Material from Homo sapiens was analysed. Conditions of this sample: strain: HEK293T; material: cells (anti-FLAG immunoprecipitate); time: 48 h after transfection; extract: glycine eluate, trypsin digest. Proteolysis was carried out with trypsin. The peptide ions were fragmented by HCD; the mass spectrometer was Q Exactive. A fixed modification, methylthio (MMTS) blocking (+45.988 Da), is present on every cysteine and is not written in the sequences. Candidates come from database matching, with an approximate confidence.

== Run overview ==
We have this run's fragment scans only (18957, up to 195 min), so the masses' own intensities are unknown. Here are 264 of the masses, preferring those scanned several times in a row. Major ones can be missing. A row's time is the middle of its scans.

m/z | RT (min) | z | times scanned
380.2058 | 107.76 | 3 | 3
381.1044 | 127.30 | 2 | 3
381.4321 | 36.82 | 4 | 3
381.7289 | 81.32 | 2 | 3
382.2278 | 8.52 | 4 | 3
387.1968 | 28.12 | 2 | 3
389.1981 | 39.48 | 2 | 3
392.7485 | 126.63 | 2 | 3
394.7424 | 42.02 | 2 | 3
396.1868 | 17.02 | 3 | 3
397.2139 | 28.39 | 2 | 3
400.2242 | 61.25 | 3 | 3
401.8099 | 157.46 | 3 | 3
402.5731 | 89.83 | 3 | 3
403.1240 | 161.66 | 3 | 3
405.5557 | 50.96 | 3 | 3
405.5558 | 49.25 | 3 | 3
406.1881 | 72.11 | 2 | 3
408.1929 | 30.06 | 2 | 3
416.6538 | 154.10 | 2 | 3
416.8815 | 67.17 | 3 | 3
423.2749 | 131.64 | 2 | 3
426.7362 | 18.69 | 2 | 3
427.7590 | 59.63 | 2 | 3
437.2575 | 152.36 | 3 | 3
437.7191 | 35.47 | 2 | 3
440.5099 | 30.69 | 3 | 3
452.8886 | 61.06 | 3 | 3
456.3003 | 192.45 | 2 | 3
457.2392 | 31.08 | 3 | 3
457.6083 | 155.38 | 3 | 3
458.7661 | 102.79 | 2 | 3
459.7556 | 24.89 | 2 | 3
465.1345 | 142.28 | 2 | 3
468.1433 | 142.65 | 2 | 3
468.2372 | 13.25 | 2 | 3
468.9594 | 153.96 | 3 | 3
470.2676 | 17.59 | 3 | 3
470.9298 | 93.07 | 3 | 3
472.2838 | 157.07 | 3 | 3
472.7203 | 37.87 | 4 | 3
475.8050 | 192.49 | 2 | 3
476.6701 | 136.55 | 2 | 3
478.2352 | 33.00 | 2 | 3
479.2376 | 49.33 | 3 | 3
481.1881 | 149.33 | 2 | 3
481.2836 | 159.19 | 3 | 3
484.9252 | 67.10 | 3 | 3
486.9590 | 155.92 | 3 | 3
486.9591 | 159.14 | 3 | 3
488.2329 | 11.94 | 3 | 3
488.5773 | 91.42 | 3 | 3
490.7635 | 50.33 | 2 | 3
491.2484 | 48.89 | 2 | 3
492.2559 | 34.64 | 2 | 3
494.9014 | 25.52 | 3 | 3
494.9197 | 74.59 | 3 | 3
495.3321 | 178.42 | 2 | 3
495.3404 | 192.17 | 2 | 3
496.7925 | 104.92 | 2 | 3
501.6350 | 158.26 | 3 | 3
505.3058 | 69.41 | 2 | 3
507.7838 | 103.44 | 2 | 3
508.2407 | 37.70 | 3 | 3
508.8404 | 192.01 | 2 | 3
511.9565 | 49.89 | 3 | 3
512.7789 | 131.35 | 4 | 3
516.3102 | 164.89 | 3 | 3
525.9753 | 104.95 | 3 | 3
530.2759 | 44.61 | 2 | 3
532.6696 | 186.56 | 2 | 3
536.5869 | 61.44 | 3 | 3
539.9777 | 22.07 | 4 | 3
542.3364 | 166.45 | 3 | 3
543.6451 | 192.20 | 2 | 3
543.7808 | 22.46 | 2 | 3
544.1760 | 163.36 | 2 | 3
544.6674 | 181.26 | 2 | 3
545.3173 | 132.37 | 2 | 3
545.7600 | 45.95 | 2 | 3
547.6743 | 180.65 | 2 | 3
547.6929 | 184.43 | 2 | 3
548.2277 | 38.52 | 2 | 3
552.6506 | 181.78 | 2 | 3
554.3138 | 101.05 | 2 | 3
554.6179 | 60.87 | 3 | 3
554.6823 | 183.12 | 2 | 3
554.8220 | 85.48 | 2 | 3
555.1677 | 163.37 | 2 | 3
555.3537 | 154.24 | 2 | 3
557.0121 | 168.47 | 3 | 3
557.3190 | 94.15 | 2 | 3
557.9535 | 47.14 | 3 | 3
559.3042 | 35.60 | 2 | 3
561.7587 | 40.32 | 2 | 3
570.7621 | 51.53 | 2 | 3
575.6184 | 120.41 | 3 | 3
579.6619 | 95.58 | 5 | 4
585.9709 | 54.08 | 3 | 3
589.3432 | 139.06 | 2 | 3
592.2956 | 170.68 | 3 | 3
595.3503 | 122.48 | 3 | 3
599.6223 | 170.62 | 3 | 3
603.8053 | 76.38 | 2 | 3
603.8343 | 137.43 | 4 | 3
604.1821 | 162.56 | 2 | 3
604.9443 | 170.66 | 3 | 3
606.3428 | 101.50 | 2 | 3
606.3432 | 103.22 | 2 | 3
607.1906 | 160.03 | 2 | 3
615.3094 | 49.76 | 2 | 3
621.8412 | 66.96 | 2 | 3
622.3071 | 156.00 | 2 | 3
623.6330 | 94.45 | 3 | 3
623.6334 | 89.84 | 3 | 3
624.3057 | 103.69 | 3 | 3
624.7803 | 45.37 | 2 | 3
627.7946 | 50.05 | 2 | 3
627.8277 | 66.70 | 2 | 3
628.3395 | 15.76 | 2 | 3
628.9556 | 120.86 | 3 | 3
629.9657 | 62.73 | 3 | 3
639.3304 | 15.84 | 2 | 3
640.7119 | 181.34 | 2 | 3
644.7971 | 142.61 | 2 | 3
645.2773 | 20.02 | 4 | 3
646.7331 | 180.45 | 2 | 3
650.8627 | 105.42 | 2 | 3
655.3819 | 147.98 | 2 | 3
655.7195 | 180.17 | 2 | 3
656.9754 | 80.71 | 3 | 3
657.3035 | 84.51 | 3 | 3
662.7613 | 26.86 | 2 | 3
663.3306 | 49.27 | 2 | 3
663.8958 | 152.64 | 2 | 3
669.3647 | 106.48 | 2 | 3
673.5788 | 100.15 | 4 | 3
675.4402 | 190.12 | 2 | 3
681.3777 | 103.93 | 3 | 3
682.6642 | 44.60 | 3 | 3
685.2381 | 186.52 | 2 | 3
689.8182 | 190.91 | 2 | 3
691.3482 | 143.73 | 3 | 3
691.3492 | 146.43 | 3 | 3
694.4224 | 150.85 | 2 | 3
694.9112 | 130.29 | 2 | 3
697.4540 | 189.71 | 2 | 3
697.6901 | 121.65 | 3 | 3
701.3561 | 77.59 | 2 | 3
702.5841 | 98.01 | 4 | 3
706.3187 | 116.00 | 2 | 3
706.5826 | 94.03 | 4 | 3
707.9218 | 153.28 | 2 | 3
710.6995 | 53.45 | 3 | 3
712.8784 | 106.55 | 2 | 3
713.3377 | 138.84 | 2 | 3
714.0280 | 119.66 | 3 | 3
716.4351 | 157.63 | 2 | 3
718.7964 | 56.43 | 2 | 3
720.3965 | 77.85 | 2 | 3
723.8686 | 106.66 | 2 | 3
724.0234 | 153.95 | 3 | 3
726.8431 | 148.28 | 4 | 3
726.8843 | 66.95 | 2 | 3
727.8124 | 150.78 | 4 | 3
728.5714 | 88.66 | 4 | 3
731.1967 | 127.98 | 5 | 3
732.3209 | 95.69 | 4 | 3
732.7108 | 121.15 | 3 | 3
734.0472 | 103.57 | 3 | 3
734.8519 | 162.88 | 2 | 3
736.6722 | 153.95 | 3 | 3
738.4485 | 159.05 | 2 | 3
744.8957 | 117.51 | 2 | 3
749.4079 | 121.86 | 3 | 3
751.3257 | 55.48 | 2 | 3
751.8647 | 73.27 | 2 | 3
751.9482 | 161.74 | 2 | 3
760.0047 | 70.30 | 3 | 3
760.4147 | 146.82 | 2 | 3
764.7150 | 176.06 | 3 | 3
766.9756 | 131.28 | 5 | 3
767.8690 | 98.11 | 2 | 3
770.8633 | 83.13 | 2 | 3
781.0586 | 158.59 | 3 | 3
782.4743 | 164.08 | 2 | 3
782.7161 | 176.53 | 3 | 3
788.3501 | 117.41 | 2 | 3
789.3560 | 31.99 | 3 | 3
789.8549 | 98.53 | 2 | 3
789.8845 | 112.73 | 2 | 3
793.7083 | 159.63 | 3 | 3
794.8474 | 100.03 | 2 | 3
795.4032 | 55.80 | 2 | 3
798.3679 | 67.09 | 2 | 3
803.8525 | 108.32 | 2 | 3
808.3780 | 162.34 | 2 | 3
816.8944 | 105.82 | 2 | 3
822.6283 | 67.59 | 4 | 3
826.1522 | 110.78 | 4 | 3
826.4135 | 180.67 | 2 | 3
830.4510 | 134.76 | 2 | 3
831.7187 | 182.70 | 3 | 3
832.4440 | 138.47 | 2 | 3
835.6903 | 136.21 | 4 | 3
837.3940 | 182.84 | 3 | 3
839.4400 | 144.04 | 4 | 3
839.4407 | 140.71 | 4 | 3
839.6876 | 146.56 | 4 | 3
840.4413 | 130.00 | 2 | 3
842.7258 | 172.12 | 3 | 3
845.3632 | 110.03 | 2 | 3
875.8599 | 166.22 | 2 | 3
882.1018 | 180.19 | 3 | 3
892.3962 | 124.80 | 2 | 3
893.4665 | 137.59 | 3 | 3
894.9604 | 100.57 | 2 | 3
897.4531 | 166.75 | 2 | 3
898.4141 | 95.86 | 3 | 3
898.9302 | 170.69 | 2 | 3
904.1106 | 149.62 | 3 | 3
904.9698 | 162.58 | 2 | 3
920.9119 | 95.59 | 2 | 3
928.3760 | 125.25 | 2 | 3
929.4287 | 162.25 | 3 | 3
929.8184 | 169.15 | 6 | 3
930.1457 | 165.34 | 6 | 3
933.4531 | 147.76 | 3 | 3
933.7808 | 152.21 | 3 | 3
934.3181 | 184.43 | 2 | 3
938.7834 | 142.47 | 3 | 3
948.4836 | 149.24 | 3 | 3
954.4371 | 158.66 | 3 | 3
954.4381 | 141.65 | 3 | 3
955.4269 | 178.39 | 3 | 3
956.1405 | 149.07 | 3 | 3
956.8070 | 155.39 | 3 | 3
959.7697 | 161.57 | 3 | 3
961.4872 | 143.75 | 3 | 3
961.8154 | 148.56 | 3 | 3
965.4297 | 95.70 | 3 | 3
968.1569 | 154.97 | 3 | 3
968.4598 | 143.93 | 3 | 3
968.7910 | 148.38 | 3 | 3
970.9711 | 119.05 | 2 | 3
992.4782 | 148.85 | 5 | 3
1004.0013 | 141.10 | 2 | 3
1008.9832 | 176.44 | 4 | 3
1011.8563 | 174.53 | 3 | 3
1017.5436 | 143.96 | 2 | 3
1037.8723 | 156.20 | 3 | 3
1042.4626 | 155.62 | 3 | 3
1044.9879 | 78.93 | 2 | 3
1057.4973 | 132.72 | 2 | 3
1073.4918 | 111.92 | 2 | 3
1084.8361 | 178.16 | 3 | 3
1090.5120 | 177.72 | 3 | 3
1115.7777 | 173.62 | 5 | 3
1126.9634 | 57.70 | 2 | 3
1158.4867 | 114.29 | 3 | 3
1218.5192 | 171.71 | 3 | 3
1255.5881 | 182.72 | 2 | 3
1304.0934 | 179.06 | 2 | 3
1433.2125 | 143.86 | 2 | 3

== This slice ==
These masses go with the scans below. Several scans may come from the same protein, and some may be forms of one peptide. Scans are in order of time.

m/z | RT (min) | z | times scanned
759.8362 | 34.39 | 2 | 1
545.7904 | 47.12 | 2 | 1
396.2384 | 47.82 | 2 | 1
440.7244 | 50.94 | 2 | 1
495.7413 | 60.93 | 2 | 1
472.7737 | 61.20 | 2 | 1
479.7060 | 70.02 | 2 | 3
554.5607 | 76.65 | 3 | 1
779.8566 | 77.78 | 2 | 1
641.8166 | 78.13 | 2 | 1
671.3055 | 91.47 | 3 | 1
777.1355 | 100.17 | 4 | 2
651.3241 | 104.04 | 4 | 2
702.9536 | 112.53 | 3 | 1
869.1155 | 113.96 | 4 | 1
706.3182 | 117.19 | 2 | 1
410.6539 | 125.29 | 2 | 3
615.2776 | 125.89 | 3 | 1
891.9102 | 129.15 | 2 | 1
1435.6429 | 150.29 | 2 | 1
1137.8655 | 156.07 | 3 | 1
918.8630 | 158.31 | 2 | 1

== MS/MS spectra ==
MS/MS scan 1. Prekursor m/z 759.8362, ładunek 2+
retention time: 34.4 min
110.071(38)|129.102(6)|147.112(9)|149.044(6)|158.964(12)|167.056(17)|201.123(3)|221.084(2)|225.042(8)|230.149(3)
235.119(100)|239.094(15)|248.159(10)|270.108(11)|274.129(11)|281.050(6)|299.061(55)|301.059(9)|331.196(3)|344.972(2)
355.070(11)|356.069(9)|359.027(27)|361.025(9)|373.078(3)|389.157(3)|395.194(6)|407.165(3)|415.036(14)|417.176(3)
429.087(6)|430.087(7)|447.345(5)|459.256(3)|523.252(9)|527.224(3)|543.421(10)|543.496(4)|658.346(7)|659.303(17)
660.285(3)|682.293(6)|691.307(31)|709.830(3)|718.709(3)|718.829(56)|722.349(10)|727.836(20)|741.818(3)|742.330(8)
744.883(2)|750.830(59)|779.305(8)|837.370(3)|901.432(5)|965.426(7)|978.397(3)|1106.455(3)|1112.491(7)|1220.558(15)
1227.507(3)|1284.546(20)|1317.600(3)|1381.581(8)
Assignments: 147.112 [y1]; 248.159 [y2]; 395.194 [y3]; 523.252 [y5]; 722.349 [y7]; 837.370 [y8]; 965.426 [y10]; 1112.491 [y11]; 1227.507 [y12]; 1284.546 [y13]; 1381.581 [y14]; 691.307 [y14++]; 235.119 [b2]; 407.165 [b4]; 682.293 [b7]; 527.224 [b11++]; 129.102 [y1-H2O]; 230.149 [y2-H2O]; 331.196 [y3-CH4SO]; 459.256 [y5-CH4SO]; 658.346 [y7-CH4SO]; 901.432 [y10-CH4SO]; 1317.600 [y14-CH4SO]; 659.303 [y14-CH4SO++]; 274.129 [b3-H2O]; 389.157 [b4-H2O]; 779.305 [b8-H2O]; 978.397 [b10-H2O]; 1106.455 [b12-H2O]; 727.836 [prec-CH4SO++]; 750.830 [prec-H2O++]; 270.108 [int(PGD)]; 417.176 [int(PGDF)]; 110.071 [imm H]
Sequence: HPGDFGADAQGAM(+15.99)TK
Confidence: very high, 99%
Lower-ranked matches: nothing close

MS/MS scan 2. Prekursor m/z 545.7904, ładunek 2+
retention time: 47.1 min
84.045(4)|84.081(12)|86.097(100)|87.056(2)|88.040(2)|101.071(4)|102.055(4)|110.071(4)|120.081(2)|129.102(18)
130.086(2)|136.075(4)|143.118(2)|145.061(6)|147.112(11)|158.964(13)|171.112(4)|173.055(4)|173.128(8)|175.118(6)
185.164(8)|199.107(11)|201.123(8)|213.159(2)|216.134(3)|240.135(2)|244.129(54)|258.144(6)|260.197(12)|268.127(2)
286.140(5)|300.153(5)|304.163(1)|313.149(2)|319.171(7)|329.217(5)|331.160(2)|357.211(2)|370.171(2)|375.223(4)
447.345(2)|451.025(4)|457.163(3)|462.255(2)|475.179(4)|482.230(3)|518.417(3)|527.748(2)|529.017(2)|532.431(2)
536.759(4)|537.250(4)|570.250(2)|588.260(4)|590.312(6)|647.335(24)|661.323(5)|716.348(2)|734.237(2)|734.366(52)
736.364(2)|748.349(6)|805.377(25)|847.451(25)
Assignments: 147.112 [y1]; 260.197 [y2]; 375.223 [y3]; 462.255 [y4]; 590.312 [y6]; 647.335 [y7]; 734.366 [y8]; 847.451 [y9]; 145.061 [b2]; 244.129 [b3]; 357.211 [b4]; 716.348 [b9]; 129.102 [y1-H2O]; 130.086 [y1-NH3]; 216.134 [a3]; 329.217 [a4]; 173.128 [int(IS-CO)]; 185.164 [int(VI-CO)]; 201.123 [int(IS)]; 213.159 [int(VI)]; 240.135 [int(ISG-H2O)]; 258.144 [int(ISG)]; 84.081 [imm K-NH3]; 86.097 [imm L/I]; 88.040 [imm D]
Sequence: SGVISGGASDLK
Confidence: very high, 99%
Lower-ranked matches: nothing close
Likely interfering peptide: DGLGSDNIGSR, charge 2, m/z 545.76; its peaks: 173.055 [b2]; 175.118 [y1]; 286.140 [b3]; 319.171 [y3]; 661.323 [y6]; 805.377 [y8]

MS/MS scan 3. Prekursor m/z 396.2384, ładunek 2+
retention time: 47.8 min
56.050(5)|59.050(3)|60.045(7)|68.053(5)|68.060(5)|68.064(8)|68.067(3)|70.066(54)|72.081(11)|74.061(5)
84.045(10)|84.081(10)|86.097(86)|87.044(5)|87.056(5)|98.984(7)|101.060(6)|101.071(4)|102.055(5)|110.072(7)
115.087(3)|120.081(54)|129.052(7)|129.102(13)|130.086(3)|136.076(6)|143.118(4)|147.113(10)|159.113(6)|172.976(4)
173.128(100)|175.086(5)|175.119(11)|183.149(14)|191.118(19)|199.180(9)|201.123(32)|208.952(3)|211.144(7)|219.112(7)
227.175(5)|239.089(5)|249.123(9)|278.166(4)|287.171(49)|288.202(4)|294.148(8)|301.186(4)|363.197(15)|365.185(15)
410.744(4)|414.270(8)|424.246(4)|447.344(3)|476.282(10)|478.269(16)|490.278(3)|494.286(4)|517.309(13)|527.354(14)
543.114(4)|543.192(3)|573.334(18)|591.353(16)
Assignments: 147.113 [y1]; 294.148 [y2]; 365.185 [y3]; 478.269 [y4]; 591.353 [y5]; 201.123 [b2]; 129.102 [y1-H2O]; 130.086 [y1-NH3]; 301.186 [y3-CH4SO]; 414.270 [y4-CH4SO]; 527.354 [y5-CH4SO]; 60.045 [a1]; 173.128 [a2]; 84.081 [imm K-NH3]; 86.097 [imm L/I]
Sequence: SLILAM(+15.99)K
Confidence: very high, 99%
Lower-ranked matches: nothing close

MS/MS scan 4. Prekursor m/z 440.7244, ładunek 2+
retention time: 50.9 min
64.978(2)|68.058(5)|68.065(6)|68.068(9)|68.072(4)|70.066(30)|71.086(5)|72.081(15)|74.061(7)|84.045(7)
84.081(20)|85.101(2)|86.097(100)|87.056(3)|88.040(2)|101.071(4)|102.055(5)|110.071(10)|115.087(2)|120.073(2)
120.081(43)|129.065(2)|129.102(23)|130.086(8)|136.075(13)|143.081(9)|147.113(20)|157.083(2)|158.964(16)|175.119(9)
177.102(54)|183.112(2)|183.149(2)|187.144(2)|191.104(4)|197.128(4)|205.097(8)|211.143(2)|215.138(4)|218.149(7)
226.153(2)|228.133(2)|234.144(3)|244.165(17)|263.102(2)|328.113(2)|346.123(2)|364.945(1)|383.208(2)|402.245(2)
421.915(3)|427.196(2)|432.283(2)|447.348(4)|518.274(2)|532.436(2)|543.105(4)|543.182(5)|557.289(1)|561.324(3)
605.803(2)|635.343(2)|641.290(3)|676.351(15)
Assignments: 147.113 [y1]; 218.149 [y2]; 432.283 [y4]; 561.324 [y5]; 676.351 [y6]; 205.097 [b2]; 129.102 [y1-H2O]; 130.086 [y1-NH3]; 177.102 [a2]; 187.144 [int(TL-CO)]; 197.128 [int(TL-H2O)]; 215.138 [int(TL)]; 263.102 [int(FD)]; 328.113 [int(DET-H2O)]; 346.123 [int(DET)]; 74.061 [imm T]; 84.045 [imm E-H2O]; 84.081 [imm K-NH3]; 86.097 [imm L/I]; 88.040 [imm D]; 102.055 [imm E]; 120.081 [imm F]
Sequence: GFDETLAK
Confidence: very high, 98%
Lower-ranked matches: nothing close

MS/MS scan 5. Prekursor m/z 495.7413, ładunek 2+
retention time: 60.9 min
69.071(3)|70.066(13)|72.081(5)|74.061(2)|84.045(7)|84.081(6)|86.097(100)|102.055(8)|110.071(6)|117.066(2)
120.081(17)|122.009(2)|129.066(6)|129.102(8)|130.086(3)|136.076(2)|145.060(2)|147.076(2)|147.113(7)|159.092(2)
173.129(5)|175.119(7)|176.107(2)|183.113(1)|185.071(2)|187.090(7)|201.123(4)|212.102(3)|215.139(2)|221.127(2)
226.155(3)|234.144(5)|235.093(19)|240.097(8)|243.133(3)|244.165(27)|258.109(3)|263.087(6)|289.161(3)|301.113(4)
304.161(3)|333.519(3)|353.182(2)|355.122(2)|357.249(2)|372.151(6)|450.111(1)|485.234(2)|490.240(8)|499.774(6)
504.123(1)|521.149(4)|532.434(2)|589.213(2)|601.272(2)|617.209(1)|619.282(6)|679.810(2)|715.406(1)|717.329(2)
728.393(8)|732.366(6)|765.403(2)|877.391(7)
Assignments: 147.113 [y1]; 244.165 [y2]; 357.249 [y3]; 728.393 [y7]; 877.391 [y8]; 263.087 [b2]; 129.102 [y1-H2O]; 130.086 [y1-NH3]; 226.155 [y2-H2O]; 617.209 [b6-NH3]; 235.093 [a2]; 301.113 [int(AND)]; 372.151 [int(ANDA)]; 450.111 [int(CAND)]; 70.066 [imm P]; 84.081 [imm K-NH3]; 86.097 [imm L/I]
Sequence: ICANDAIPK
Confidence: very high, 99%
Lower-ranked matches: nothing close

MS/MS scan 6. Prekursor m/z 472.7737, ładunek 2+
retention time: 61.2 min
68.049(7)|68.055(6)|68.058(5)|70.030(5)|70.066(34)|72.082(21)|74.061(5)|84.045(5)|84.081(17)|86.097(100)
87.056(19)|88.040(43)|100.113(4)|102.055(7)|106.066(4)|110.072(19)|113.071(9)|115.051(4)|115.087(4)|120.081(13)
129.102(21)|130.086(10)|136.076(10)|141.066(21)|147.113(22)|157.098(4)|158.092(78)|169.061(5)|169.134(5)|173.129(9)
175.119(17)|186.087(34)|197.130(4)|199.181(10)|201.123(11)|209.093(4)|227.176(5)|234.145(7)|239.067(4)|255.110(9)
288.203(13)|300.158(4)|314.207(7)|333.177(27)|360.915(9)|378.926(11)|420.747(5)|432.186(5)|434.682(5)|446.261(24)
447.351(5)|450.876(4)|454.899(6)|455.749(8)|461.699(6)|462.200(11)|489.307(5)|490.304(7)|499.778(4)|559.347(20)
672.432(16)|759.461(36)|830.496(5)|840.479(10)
Assignments: 147.113 [y1]; 333.177 [y3]; 446.261 [y4]; 559.347 [y5]; 672.432 [y6]; 759.461 [y7]; 830.496 [y8]; 186.087 [b2]; 129.102 [y1-H2O]; 130.086 [y1-NH3]; 169.061 [b2-NH3]; 255.110 [b3-H2O]; 87.056 [a1]; 158.092 [a2]; 173.129 [int(SL-CO)]; 199.181 [int(LL-CO)]; 201.123 [int(SL)]; 227.176 [int(LL)]; 300.158 [int(LGE)]; 314.207 [int(SLL)]; 84.045 [imm E-H2O]; 84.081 [imm K-NH3]; 86.097 [imm L/I]; 102.055 [imm E]
Sequence: NASLLLGEK
Confidence: very high, 99%
Lower-ranked matches: nothing close

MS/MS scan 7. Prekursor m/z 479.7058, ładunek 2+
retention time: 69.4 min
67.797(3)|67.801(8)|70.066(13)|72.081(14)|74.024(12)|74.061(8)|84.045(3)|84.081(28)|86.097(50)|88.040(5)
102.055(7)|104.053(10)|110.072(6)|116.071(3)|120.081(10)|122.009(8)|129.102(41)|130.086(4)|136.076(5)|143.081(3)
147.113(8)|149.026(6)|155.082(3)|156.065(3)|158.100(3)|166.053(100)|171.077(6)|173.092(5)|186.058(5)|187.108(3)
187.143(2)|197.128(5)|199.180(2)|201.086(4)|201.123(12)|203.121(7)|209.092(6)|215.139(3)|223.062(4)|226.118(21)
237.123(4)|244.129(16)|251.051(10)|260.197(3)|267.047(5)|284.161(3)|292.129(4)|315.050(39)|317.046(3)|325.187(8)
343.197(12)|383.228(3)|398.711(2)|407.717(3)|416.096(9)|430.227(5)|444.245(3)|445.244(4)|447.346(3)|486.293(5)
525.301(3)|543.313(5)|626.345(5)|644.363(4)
Assignments: 166.053 [y1]; 315.050 [y2]; 416.096 [y3]; 244.129 [b2]; 343.197 [b3]; 430.227 [b4]; 543.313 [b5]; 644.363 [b6]; 102.055 [y1-CH4SO]; 251.051 [y2-CH4SO]; 226.118 [b2-H2O]; 325.187 [b3-H2O]; 525.301 [b5-H2O]; 626.345 [b6-H2O]; 88.040 [a1]; 187.108 [int(VS)]; 187.143 [int(LT-CO)]; 197.128 [int(LT-H2O)]; 201.123 [int(SL)]; 215.139 [int(LT)]; 72.081 [imm V]; 74.061 [imm T]; 84.081 [imm K-NH3]; 86.097 [imm L/I]; 104.053 [imm M]
Sequence: DKVSLTCM(+15.99)
Confidence: very high, 99%
Lower-ranked matches: nothing close

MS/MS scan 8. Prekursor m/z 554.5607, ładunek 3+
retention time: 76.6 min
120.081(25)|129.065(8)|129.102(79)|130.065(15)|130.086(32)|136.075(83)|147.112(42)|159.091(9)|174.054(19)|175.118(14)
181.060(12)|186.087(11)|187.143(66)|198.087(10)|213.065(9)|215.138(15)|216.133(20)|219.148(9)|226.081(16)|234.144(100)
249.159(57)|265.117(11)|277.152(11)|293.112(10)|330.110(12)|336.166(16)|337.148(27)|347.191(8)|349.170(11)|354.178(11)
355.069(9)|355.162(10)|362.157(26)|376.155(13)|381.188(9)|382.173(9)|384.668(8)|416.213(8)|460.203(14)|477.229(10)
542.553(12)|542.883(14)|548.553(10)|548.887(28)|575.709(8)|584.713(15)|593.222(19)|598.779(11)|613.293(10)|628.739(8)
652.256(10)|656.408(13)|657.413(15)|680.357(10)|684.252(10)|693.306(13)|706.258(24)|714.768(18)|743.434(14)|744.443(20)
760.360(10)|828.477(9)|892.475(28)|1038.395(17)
Assignments: 147.112 [y1]; 347.191 [y3]; 613.293 [y5]; 760.360 [y6]; 1038.395 [y8]; 593.222 [y9++]; 628.739 [y10++]; 277.152 [b2]; 477.229 [b4]; 129.102 [y1-H2O]; 130.086 [y1-NH3]; 684.252 [y11-H2O++]; 584.713 [b9-H2O++]; 249.159 [a2]; 548.553 [prec-H2O+++]; 548.887 [prec-NH3+++]; 120.081 [imm F]; 136.075 [imm Y]
Sequence: LYEAM(+15.99)CEFHEAEK
Confidence: very high, 99%
Lower-ranked matches: nothing close

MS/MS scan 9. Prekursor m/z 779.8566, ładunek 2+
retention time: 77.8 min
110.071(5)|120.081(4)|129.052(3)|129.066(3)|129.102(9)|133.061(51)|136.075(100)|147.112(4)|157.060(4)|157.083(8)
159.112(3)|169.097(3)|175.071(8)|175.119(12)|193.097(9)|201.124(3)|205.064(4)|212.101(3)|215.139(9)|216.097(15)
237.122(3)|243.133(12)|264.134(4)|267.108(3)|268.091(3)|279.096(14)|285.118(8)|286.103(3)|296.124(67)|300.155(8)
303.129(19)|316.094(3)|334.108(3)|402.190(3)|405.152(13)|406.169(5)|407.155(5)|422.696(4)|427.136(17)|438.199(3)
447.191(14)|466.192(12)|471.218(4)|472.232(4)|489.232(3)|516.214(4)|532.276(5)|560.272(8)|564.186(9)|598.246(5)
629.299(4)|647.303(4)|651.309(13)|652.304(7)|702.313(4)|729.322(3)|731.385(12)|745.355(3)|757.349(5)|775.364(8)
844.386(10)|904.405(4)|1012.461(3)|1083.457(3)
Assignments: 133.061 [y1]; 296.124 [y2]; 598.246 [y5]; 243.133 [b2]; 300.155 [b3]; 447.191 [b4]; 560.272 [b5]; 647.303 [b6]; 775.364 [b7]; 279.096 [y2-NH3]; 406.169 [y3-H2O]; 407.155 [y3-NH3]; 629.299 [b6-H2O]; 757.349 [b7-H2O]; 844.386 [b8-H2O]; 215.139 [a2]; 532.276 [a5]; 157.060 [int(SS-H2O)]; 175.071 [int(SS)]; 201.124 [int(LS)]; 205.064 [int(GM(+15.99))]; 216.097 [int(SQ)]; 285.118 [int(SQS-H2O)]; 303.129 [int(SQS)]; 316.094 [int(EGM(+15.99)-H2O)]; 334.108 [int(EGM(+15.99))]; 466.192 [int(SSQY)]; 136.075 [imm Y]
Sequence: LEGM(+15.99)LSQSVSSQYN
Confidence: very high, 99%
Lower-ranked matches: nothing close

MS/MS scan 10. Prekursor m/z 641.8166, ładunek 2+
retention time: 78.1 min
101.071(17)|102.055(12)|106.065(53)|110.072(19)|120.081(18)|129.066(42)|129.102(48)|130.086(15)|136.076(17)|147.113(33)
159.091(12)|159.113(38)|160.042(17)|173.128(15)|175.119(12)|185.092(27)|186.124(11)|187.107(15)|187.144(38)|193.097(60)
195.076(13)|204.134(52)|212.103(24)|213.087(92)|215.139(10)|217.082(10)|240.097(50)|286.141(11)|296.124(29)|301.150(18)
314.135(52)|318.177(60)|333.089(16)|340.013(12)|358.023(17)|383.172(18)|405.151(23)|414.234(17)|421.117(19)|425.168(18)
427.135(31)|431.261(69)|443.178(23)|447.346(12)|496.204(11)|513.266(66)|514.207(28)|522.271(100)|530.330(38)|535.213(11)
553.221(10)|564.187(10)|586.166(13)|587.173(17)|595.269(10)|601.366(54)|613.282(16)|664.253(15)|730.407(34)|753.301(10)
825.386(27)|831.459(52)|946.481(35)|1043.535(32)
Assignments: 147.113 [y1]; 204.134 [y2]; 318.177 [y3]; 431.261 [y4]; 530.330 [y5]; 601.366 [y6]; 730.407 [y7]; 831.459 [y8]; 946.481 [y9]; 1043.535 [y10]; 522.271 [y10++]; 240.097 [b2]; 553.221 [b5]; 753.301 [b7]; 129.102 [y1-H2O]; 130.086 [y1-NH3]; 186.124 [y2-H2O]; 187.107 [y2-NH3]; 301.150 [y3-NH3]; 414.234 [y4-NH3]; 513.266 [y10-H2O++]; 535.213 [b5-H2O]; 664.253 [b6-H2O]; 212.103 [a2]; 185.092 [int(PD-CO)]; 213.087 [int(PD)]; 217.082 [int(DT)]; 296.124 [int(PDT-H2O)]; 314.135 [int(PDT)]; 443.178 [int(PDTE)]; 613.282 [int(PDTEAV)]; 101.071 [imm Q]; 102.055 [imm E]
Sequence: (-17.03)-QQPDTEAVLNGK
Confidence: very high, 99%
Lower-ranked matches: nothing close

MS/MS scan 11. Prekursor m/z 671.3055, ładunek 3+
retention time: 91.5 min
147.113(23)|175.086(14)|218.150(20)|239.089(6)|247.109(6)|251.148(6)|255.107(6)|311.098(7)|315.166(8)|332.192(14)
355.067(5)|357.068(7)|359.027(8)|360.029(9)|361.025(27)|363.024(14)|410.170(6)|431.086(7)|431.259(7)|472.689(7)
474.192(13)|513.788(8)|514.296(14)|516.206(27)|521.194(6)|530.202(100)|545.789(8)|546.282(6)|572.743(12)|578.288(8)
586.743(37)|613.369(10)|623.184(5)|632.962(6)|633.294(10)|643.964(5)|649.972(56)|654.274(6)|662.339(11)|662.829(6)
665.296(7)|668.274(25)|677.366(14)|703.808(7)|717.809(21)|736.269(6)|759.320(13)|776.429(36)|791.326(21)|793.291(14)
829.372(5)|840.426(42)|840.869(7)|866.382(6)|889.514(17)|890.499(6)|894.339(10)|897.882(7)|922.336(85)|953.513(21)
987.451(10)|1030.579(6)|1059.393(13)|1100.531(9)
Assignments: 147.113 [y1]; 218.150 [y2]; 332.192 [y3]; 431.259 [y4]; 578.288 [y5]; 677.366 [y6]; 840.426 [y7]; 953.513 [y8]; 545.789 [y9++]; 632.962 [y16+++]; 474.192 [b4]; 623.184 [b5]; 736.269 [b6]; 793.291 [b7]; 922.336 [b8]; 1059.393 [b9]; 530.202 [b9++]; 586.743 [b10++]; 668.274 [b11++]; 717.809 [b12++]; 791.326 [b13++]; 840.869 [b14++]; 897.882 [b15++]; 315.166 [y3-NH3]; 514.296 [y5-CH4SO]; 613.369 [y6-CH4SO]; 776.429 [y7-CH4SO]; 889.514 [y8-CH4SO]; 513.788 [y9-CH4SO++]; 255.107 [b2-NH3]; 521.194 [b9-H2O++]; 894.339 [a8]; 649.972 [prec-CH4SO+++]; 665.296 [prec-H2O+++]; 247.109 [int(VM(+15.99))]; 251.148 [int(HL)]; 633.294 [y16+++ M+1]
Sequence: DRSDCLGEHLYVM(+15.99)VNAK
Confidence: very high, 99%
Lower-ranked matches: nothing close

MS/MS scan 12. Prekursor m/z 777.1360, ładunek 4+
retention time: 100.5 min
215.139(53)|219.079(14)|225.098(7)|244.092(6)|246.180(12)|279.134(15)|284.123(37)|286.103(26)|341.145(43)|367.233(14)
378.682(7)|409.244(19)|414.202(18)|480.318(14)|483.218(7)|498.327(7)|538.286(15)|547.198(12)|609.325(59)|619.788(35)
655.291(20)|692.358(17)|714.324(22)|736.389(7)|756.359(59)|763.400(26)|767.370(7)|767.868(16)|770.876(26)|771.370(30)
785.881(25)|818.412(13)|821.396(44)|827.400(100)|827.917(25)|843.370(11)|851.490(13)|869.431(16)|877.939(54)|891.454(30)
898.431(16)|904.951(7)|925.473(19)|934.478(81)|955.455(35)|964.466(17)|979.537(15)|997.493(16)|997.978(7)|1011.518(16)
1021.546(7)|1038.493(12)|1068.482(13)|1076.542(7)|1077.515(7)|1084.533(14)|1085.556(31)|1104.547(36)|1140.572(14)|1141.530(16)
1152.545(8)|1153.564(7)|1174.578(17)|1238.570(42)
Assignments: 246.180 [y2]; 409.244 [y3]; 538.286 [y4]; 609.325 [y5]; 756.359 [y6]; 378.682 [y6++]; 827.400 [y7]; 414.202 [y7++]; 898.431 [y8]; 955.455 [y9]; 1238.570 [y12]; 619.788 [y12++]; 964.466 [y27+++]; 215.139 [b2]; 785.881 [b14++]; 821.396 [b15++]; 877.939 [b16++]; 934.478 [b17++]; 1011.518 [b19++]; 1104.547 [b21++]; 692.358 [y6-CH4SO]; 763.400 [y7-CH4SO]; 891.454 [y9-CH4SO]; 1077.515 [y11-CH4SO]; 1174.578 [y12-CH4SO]; 827.917 [y16-H2O++]; 869.431 [b16-NH3++]; 925.473 [b17-H2O++]; 219.079 [int(AM(+15.99))]; 244.092 [int(QD)]; 284.123 [int(PGE)]; 341.145 [int(PGEG)]; 483.218 [int(PGEGAA)]
Sequence: TLTSQDDKPLNYGHALLPGEGAAM(+15.99)AEYVK
Confidence: very high, 99%
Lower-ranked matches: nothing close

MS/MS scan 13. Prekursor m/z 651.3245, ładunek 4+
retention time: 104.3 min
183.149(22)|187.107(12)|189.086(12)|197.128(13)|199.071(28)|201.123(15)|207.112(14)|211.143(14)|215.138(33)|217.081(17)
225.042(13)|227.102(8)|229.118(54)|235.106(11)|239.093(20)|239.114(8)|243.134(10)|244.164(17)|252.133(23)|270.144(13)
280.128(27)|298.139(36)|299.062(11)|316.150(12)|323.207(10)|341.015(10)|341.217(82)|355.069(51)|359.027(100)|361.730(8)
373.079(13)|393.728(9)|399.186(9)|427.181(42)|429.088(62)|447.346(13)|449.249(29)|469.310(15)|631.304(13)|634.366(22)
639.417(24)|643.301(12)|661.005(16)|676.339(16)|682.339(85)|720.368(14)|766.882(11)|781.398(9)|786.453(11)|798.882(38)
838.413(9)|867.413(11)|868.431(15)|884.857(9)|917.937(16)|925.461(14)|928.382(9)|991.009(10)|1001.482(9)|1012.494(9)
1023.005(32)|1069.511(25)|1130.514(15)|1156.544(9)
Assignments: 244.164 [y2]; 341.217 [y3]; 469.310 [y4]; 639.417 [y6]; 786.453 [y7]; 393.728 [y7++]; 798.882 [y13++]; 867.413 [y14++]; 917.937 [y15++]; 1023.005 [y17++]; 682.339 [y17+++]; 217.081 [b2]; 316.150 [b3]; 323.207 [y3-H2O]; 361.730 [y7-CH4SO++]; 449.249 [y8-H2O++]; 766.882 [y13-CH4SO++]; 991.009 [y17-CH4SO++]; 199.071 [b2-H2O]; 298.139 [b3-H2O]; 427.181 [b4-H2O]; 189.086 [a2]
Sequence: ESVELPLTHPEYYEEM(+15.99)GIKPPK
Confidence: very high, 99%
Lower-ranked matches: nothing close

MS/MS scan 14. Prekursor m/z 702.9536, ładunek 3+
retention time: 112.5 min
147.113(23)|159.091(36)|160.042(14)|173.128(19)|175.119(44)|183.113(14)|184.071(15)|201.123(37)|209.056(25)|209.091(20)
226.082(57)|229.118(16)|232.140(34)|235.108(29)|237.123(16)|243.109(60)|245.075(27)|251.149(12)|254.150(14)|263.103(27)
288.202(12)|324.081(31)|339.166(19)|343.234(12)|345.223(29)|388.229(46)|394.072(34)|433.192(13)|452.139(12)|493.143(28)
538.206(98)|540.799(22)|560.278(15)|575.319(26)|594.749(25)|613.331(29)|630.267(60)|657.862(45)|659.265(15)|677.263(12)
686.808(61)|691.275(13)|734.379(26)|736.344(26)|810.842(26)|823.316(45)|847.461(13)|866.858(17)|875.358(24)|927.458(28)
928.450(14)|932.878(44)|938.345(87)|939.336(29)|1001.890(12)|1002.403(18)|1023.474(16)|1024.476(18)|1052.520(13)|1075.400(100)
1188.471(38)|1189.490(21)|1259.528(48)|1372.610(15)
Assignments: 175.119 [y1]; 388.229 [y3]; 560.278 [y5]; 823.316 [y7]; 938.345 [y8]; 1075.400 [y9]; 538.206 [y9++]; 594.749 [y10++]; 1259.528 [y11]; 630.267 [y11++]; 1372.610 [y12]; 686.808 [y12++]; 736.344 [y13++]; 810.842 [y14++]; 875.358 [y15++]; 932.878 [y16++]; 243.109 [b2]; 866.858 [y15-NH3++]; 226.082 [b2-NH3]; 245.075 [int(DE)]; 251.149 [int(LH)]; 394.072 [int(DEC)]; 433.192 [int(CVIA)]; 493.143 [int(DECV)]
Sequence: NQDECVIALHDCNGDVNR
Confidence: very high, 99%
Lower-ranked matches: nothing close

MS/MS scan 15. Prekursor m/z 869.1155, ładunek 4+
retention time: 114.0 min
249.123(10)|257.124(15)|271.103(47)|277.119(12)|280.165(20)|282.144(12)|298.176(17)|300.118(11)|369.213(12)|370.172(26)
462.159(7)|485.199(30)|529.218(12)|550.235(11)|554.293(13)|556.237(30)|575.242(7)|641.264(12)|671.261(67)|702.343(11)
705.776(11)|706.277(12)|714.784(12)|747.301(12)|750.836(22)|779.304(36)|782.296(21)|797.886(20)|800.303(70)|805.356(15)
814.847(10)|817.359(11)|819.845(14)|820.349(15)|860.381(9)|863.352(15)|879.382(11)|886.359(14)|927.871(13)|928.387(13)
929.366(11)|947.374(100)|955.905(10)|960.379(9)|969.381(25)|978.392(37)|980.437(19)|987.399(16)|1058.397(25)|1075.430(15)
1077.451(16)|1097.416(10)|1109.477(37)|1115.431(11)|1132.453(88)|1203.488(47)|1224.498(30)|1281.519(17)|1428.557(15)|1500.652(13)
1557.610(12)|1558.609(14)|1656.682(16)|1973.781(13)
Assignments: 271.103 [y2]; 370.172 [y3]; 485.199 [y4]; 556.237 [y5]; 671.261 [y6]; 800.303 [y7]; 947.374 [y8]; 1075.430 [y9]; 1132.453 [y10]; 1203.488 [y11]; 1500.652 [y14]; 750.836 [y14++]; 702.343 [b6]; 817.359 [b7]; 980.437 [b8]; 1109.477 [b9]; 1224.498 [b10]; 1281.519 [b11]; 641.264 [b11++]; 1428.557 [b12]; 714.784 [b12++]; 1557.610 [b13]; 779.304 [b13++]; 1656.682 [b14]; 886.359 [b15++]; 1973.781 [b17]; 987.399 [b17++]; 782.296 [y7-H2O]; 929.366 [y8-H2O]; 1058.397 [y9-NH3]; 529.218 [y9-H2O++]; 1115.431 [y10-NH3]; 705.776 [b12-H2O++]; 706.277 [b12-NH3++]; 819.845 [b14-H2O++]; 927.871 [b16-H2O++]; 978.392 [b17-H2O++]; 1077.451 [b19-H2O++]; 249.123 [int(FE-CO)]; 257.124 [int(AGQ)]; 277.119 [int(FE)]; 280.165 [int(PTV-H2O)]; 298.176 [int(PTV)]; 369.213 [int(PTVA)]; 554.293 [int(PTVAGQ)]; 820.349 [b14-H2O++ M+1]; 1558.609 [b13 M+1]
Sequence: TEDSIRDYEDGM(+15.99)EVDTTPTVAGQFEDADVDH
Confidence: very high, 99%
Lower-ranked matches: nothing close

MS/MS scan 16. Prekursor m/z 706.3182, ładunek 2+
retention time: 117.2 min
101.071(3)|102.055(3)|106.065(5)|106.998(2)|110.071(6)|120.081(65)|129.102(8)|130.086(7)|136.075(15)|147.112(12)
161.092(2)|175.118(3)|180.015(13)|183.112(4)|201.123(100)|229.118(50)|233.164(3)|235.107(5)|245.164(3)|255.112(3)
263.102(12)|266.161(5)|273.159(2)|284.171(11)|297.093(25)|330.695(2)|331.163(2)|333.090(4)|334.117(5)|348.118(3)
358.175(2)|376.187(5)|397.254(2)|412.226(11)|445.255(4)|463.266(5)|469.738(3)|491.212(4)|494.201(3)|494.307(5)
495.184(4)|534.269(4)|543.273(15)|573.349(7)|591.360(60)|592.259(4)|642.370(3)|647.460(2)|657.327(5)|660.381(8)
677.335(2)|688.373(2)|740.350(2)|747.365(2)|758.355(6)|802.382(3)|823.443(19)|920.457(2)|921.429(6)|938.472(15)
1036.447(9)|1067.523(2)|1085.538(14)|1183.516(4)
Assignments: none
Sequence: unassigned

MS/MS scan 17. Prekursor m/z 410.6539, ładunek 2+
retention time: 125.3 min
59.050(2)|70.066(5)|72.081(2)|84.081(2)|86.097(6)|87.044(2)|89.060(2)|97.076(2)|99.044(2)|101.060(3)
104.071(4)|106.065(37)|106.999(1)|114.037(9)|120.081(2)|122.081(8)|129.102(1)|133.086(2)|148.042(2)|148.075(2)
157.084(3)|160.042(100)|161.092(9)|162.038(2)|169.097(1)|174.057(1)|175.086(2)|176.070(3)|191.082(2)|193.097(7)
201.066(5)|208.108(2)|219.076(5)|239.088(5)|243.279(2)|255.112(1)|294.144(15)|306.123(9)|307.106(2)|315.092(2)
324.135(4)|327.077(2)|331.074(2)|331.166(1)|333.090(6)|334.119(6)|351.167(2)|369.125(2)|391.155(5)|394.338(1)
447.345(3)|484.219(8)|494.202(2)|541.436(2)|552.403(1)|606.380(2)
Assignments: none
Sequence: none found

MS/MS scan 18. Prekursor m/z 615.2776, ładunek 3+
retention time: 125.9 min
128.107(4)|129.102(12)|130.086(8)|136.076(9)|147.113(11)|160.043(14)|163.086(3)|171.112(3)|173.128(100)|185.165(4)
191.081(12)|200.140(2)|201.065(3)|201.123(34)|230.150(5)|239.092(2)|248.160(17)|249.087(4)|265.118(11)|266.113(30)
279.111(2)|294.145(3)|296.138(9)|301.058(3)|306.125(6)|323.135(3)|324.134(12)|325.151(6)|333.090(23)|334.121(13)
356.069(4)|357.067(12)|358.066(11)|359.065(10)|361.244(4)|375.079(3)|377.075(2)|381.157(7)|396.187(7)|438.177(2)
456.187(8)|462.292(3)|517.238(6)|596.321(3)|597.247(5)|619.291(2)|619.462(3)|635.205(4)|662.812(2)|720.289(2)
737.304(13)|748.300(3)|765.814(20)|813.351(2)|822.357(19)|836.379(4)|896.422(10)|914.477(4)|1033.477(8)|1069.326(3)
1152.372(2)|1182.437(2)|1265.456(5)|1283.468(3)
Assignments: 147.113 [y1]; 248.160 [y2]; 361.244 [y3]; 462.292 [y4]; 896.422 [y8]; 1033.477 [y9]; 517.238 [y9++]; 619.291 [y11++]; 662.812 [y12++]; 737.304 [y13++]; 765.814 [y14++]; 822.357 [y15++]; 201.123 [b2]; 129.102 [y1-H2O]; 130.086 [y1-NH3]; 230.150 [y2-H2O]; 813.351 [y15-H2O++]; 173.128 [a2]; 171.112 [int(IG)]
Sequence: TVIGCSGFHGDCLTLTK
Confidence: very high, 99%
Lower-ranked matches: nothing close

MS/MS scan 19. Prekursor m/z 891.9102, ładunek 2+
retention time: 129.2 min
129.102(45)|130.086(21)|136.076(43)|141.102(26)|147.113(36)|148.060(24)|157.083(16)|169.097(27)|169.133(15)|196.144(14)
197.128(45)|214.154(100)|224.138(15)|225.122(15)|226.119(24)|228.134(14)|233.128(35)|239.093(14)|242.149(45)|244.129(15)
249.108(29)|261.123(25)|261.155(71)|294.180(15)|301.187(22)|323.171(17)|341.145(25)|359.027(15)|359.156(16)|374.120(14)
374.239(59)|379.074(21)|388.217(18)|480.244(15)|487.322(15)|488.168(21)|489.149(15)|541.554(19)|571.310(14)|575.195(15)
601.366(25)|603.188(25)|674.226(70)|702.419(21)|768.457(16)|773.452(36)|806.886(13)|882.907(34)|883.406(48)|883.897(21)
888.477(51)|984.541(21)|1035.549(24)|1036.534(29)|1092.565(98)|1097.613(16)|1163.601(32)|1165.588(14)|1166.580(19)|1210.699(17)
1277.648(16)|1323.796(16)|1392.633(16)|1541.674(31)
Assignments: 147.113 [y1]; 261.155 [y2]; 374.239 [y3]; 487.322 [y4]; 601.366 [y5]; 702.419 [y6]; 773.452 [y7]; 888.477 [y8]; 1035.549 [y9]; 1092.565 [y10]; 1163.601 [y11]; 1277.648 [y12]; 1541.674 [y14]; 242.149 [b2]; 129.102 [y1-H2O]; 130.086 [y1-NH3]; 244.129 [y2-NH3]; 224.138 [b2-H2O]; 225.122 [b2-NH3]; 374.120 [b3-NH3]; 488.168 [b4-H2O]; 489.149 [b4-NH3]; 603.188 [b5-NH3]; 674.226 [b6-NH3]; 214.154 [a2]; 882.907 [prec-H2O++]; 883.406 [prec-NH3++]; 228.134 [int(NI)]; 379.074 [int(CDN)]
Sequence: QLCDNAGFDATNILNK
Confidence: very high, 99%
Lower-ranked matches: nothing close
Likely interfering peptide: ETQVILLDTPGIISPGK, charge 2, m/z 891.01; its peaks: 301.187 [y3]; 359.156 [b3]; 388.217 [y4]; 571.310 [b5]; 768.457 [y8]; 984.541 [y10]; 1097.613 [y11]; 1210.699 [y12]

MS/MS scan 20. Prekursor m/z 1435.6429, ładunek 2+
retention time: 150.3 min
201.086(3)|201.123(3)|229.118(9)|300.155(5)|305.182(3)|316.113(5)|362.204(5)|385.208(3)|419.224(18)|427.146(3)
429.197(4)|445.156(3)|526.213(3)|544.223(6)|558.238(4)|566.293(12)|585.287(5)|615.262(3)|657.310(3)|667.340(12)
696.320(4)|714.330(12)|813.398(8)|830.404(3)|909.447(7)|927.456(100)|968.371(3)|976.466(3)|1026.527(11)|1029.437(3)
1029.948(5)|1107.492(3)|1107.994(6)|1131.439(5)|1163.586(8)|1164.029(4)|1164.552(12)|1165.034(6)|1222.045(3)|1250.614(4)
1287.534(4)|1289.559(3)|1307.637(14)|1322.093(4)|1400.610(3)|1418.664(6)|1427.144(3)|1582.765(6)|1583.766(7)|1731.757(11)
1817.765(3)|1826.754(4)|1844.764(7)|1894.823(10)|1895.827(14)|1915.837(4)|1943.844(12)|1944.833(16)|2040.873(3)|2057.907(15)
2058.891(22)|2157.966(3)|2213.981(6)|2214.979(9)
Assignments: 305.182 [y3]; 362.204 [y4]; 419.224 [y5]; 566.293 [y6]; 667.340 [y7]; 830.404 [y8]; 927.456 [y9]; 1164.029 [y21++]; 229.118 [b2]; 300.155 [b3]; 429.197 [b4]; 544.223 [b5]; 1943.844 [b17]; 2040.873 [b18]; 909.447 [y9-H2O]; 526.213 [b5-H2O]; 1107.492 [b10-H2O]; 201.123 [a2]; 1915.837 [a17]; 1427.144 [prec-NH3++]; 201.086 [int(EA)]; 316.113 [int(AED)]; 445.156 [int(EAED)]; 1944.833 [b17 M+1]
Sequence: VEAEDVGVYYCAN(+0.98)LQELPYTFGGGTK
Confidence: moderate, 65%
Lower-ranked matches: VEAEDVGVYYCANLQ(+0.98)ELPYTFGGGTK, very low, 15%

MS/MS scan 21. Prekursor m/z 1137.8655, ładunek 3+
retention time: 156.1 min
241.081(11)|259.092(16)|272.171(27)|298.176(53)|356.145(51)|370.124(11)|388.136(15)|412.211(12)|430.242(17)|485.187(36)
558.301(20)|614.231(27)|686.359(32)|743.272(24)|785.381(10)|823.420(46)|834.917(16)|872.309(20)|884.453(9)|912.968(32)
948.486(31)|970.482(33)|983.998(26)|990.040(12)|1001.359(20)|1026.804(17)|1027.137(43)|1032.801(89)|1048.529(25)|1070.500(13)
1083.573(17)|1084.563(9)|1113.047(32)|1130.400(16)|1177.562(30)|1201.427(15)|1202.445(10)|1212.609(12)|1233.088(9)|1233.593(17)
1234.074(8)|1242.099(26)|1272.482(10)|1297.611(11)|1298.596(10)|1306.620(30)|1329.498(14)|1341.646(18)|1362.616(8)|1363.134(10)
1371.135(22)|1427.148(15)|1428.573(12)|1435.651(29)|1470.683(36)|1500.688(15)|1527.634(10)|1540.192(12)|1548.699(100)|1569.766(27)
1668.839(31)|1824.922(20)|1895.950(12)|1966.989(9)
Assignments: 272.171 [y2]; 430.242 [y4]; 558.301 [y5]; 686.359 [y6]; 823.420 [y7]; 412.211 [y7++]; 970.482 [y8]; 1083.573 [y9]; 1212.609 [y10]; 1341.646 [y11]; 1470.683 [y12]; 1569.766 [y13]; 785.381 [y13++]; 1668.839 [y14]; 834.917 [y14++]; 884.453 [y15++]; 1824.922 [y16]; 912.968 [y16++]; 1895.950 [y17]; 948.486 [y17++]; 1966.989 [y18]; 983.998 [y18++]; 1048.529 [y19++]; 1113.047 [y20++]; 1177.562 [y21++]; 1242.099 [y22++]; 1306.620 [y23++]; 1371.135 [y24++]; 1435.651 [y25++]; 1548.699 [y27++]; 1032.801 [y27+++]; 1070.500 [y28+++]; 1233.088 [y22-H2O++]; 1233.593 [y22-NH3++]; 1297.611 [y23-H2O++]; 1362.616 [y24-NH3++]; 1427.148 [y25-NH3++]; 1540.192 [y27-NH3++]; 298.176 [b3-H2O]; 241.081 [int(EE-H2O)]; 259.092 [int(EE)]; 356.145 [int(PEE)]; 370.124 [int(EEE-H2O)]; 388.136 [int(EEE)]; 485.187 [int(PEEE)]; 614.231 [int(PEEEE)]; 743.272 [int(PEEEEE)]
Sequence: TTIPEEEEEEEEAAGVVVEEELFHQQGTPR
Confidence: very high, 99%
Lower-ranked matches: nothing close

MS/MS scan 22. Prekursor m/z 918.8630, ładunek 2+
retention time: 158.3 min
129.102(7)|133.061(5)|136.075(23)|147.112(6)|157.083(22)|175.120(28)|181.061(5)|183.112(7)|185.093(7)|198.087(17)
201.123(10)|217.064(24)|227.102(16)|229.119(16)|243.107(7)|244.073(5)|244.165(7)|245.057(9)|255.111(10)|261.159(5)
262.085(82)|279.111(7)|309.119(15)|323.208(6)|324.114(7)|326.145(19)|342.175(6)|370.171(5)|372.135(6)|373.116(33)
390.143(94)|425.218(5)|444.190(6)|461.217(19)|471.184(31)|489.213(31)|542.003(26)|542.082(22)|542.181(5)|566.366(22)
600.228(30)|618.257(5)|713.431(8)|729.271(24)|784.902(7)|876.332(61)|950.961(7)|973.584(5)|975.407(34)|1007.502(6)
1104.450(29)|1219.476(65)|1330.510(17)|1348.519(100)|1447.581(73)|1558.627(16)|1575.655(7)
Assignments: 175.120 [y1]; 324.114 [y2]; 471.184 [y3]; 600.228 [y4]; 729.271 [y5]; 876.332 [y6]; 975.407 [y7]; 1104.450 [y8]; 1219.476 [y9]; 1348.519 [y10]; 1447.581 [y11]; 1575.655 [y12]; 262.085 [b2]; 390.143 [b3]; 489.213 [b4]; 618.257 [b5]; 1330.510 [y10-H2O]; 1558.627 [y12-NH3]; 198.087 [b2-CH4SO]; 244.073 [b2-H2O]; 245.057 [b2-NH3]; 326.145 [b3-CH4SO]; 372.135 [b3-H2O]; 373.116 [b3-NH3]; 461.217 [a4]; 201.123 [int(VE-CO)]; 229.119 [int(VE)]; 243.107 [int(NQ)]; 342.175 [int(NQV)]
Sequence: M(+15.99)NQVEDEVFEEFCR
Confidence: very high, 99%
Lower-ranked matches: nothing close

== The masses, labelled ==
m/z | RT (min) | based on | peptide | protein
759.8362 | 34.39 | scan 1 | HPGDFGADAQGAM(+15.99)TK | MB of Equus caballus, a contaminant
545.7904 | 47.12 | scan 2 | SGVISGGASDLK | SMC1A
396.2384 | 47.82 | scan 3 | SLILAM(+15.99)K | HDX
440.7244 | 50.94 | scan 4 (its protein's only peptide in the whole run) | GFDETLAK | MTOR (rests on one peptide)
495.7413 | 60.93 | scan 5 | ICANDAIPK | TMA16
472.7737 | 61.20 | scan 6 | NASLLLGEK | HDX
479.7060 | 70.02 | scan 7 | DKVSLTCM(+15.99) | -
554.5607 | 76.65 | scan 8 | LYEAM(+15.99)CEFHEAEK | CTR9
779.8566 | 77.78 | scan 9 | LEGM(+15.99)LSQSVSSQYN | CLNS1A
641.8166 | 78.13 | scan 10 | (-17.03)-QQPDTEAVLNGK | CLNS1A
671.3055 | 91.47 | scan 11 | DRSDCLGEHLYVM(+15.99)VNAK | CLNS1A
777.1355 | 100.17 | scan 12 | TLTSQDDKPLNYGHALLPGEGAAM(+15.99)AEYVK | NKAP
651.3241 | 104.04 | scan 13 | ESVELPLTHPEYYEEM(+15.99)GIKPPK | PSMC1
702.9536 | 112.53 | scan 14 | NQDECVIALHDCNGDVNR | UBAP2L
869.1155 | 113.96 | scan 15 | TEDSIRDYEDGM(+15.99)EVDTTPTVAGQFEDADVDH | CLNS1A
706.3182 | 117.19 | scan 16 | unassigned | -
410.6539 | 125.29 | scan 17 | unassigned | -
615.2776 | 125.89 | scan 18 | TVIGCSGFHGDCLTLTK | PSMB1
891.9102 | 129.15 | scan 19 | QLCDNAGFDATNILNK | CCT7
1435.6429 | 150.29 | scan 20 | VEAEDVGVYYCAN(+0.98)LQELPYTFGGGTK (uncertain) | -
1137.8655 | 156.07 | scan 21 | TTIPEEEEEEEEAAGVVVEEELFHQQGTPR | LMNB1
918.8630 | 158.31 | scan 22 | M(+15.99)NQVEDEVFEEFCR | SMC1A

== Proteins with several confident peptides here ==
- Scans 2 and 22: 2 peptides of Structural maintenance of chromosomes protein 1A (SMC1A, Q14683). These scans cover residues 649-660 and 769-782 of its 1233 residues.
- Scans 3 and 6: 2 peptides of Highly divergent homeobox (HDX, Q7Z353). These scans cover residues 164-172 and 635-641 of its 690 residues.
- Scans 9, 10, 11 and 15: 4 peptides of Methylosome subunit pICln (CLNS1A, P54105). These scans cover residues 19-30, 69-85, 188-201 and 207-237 of its 237 residues.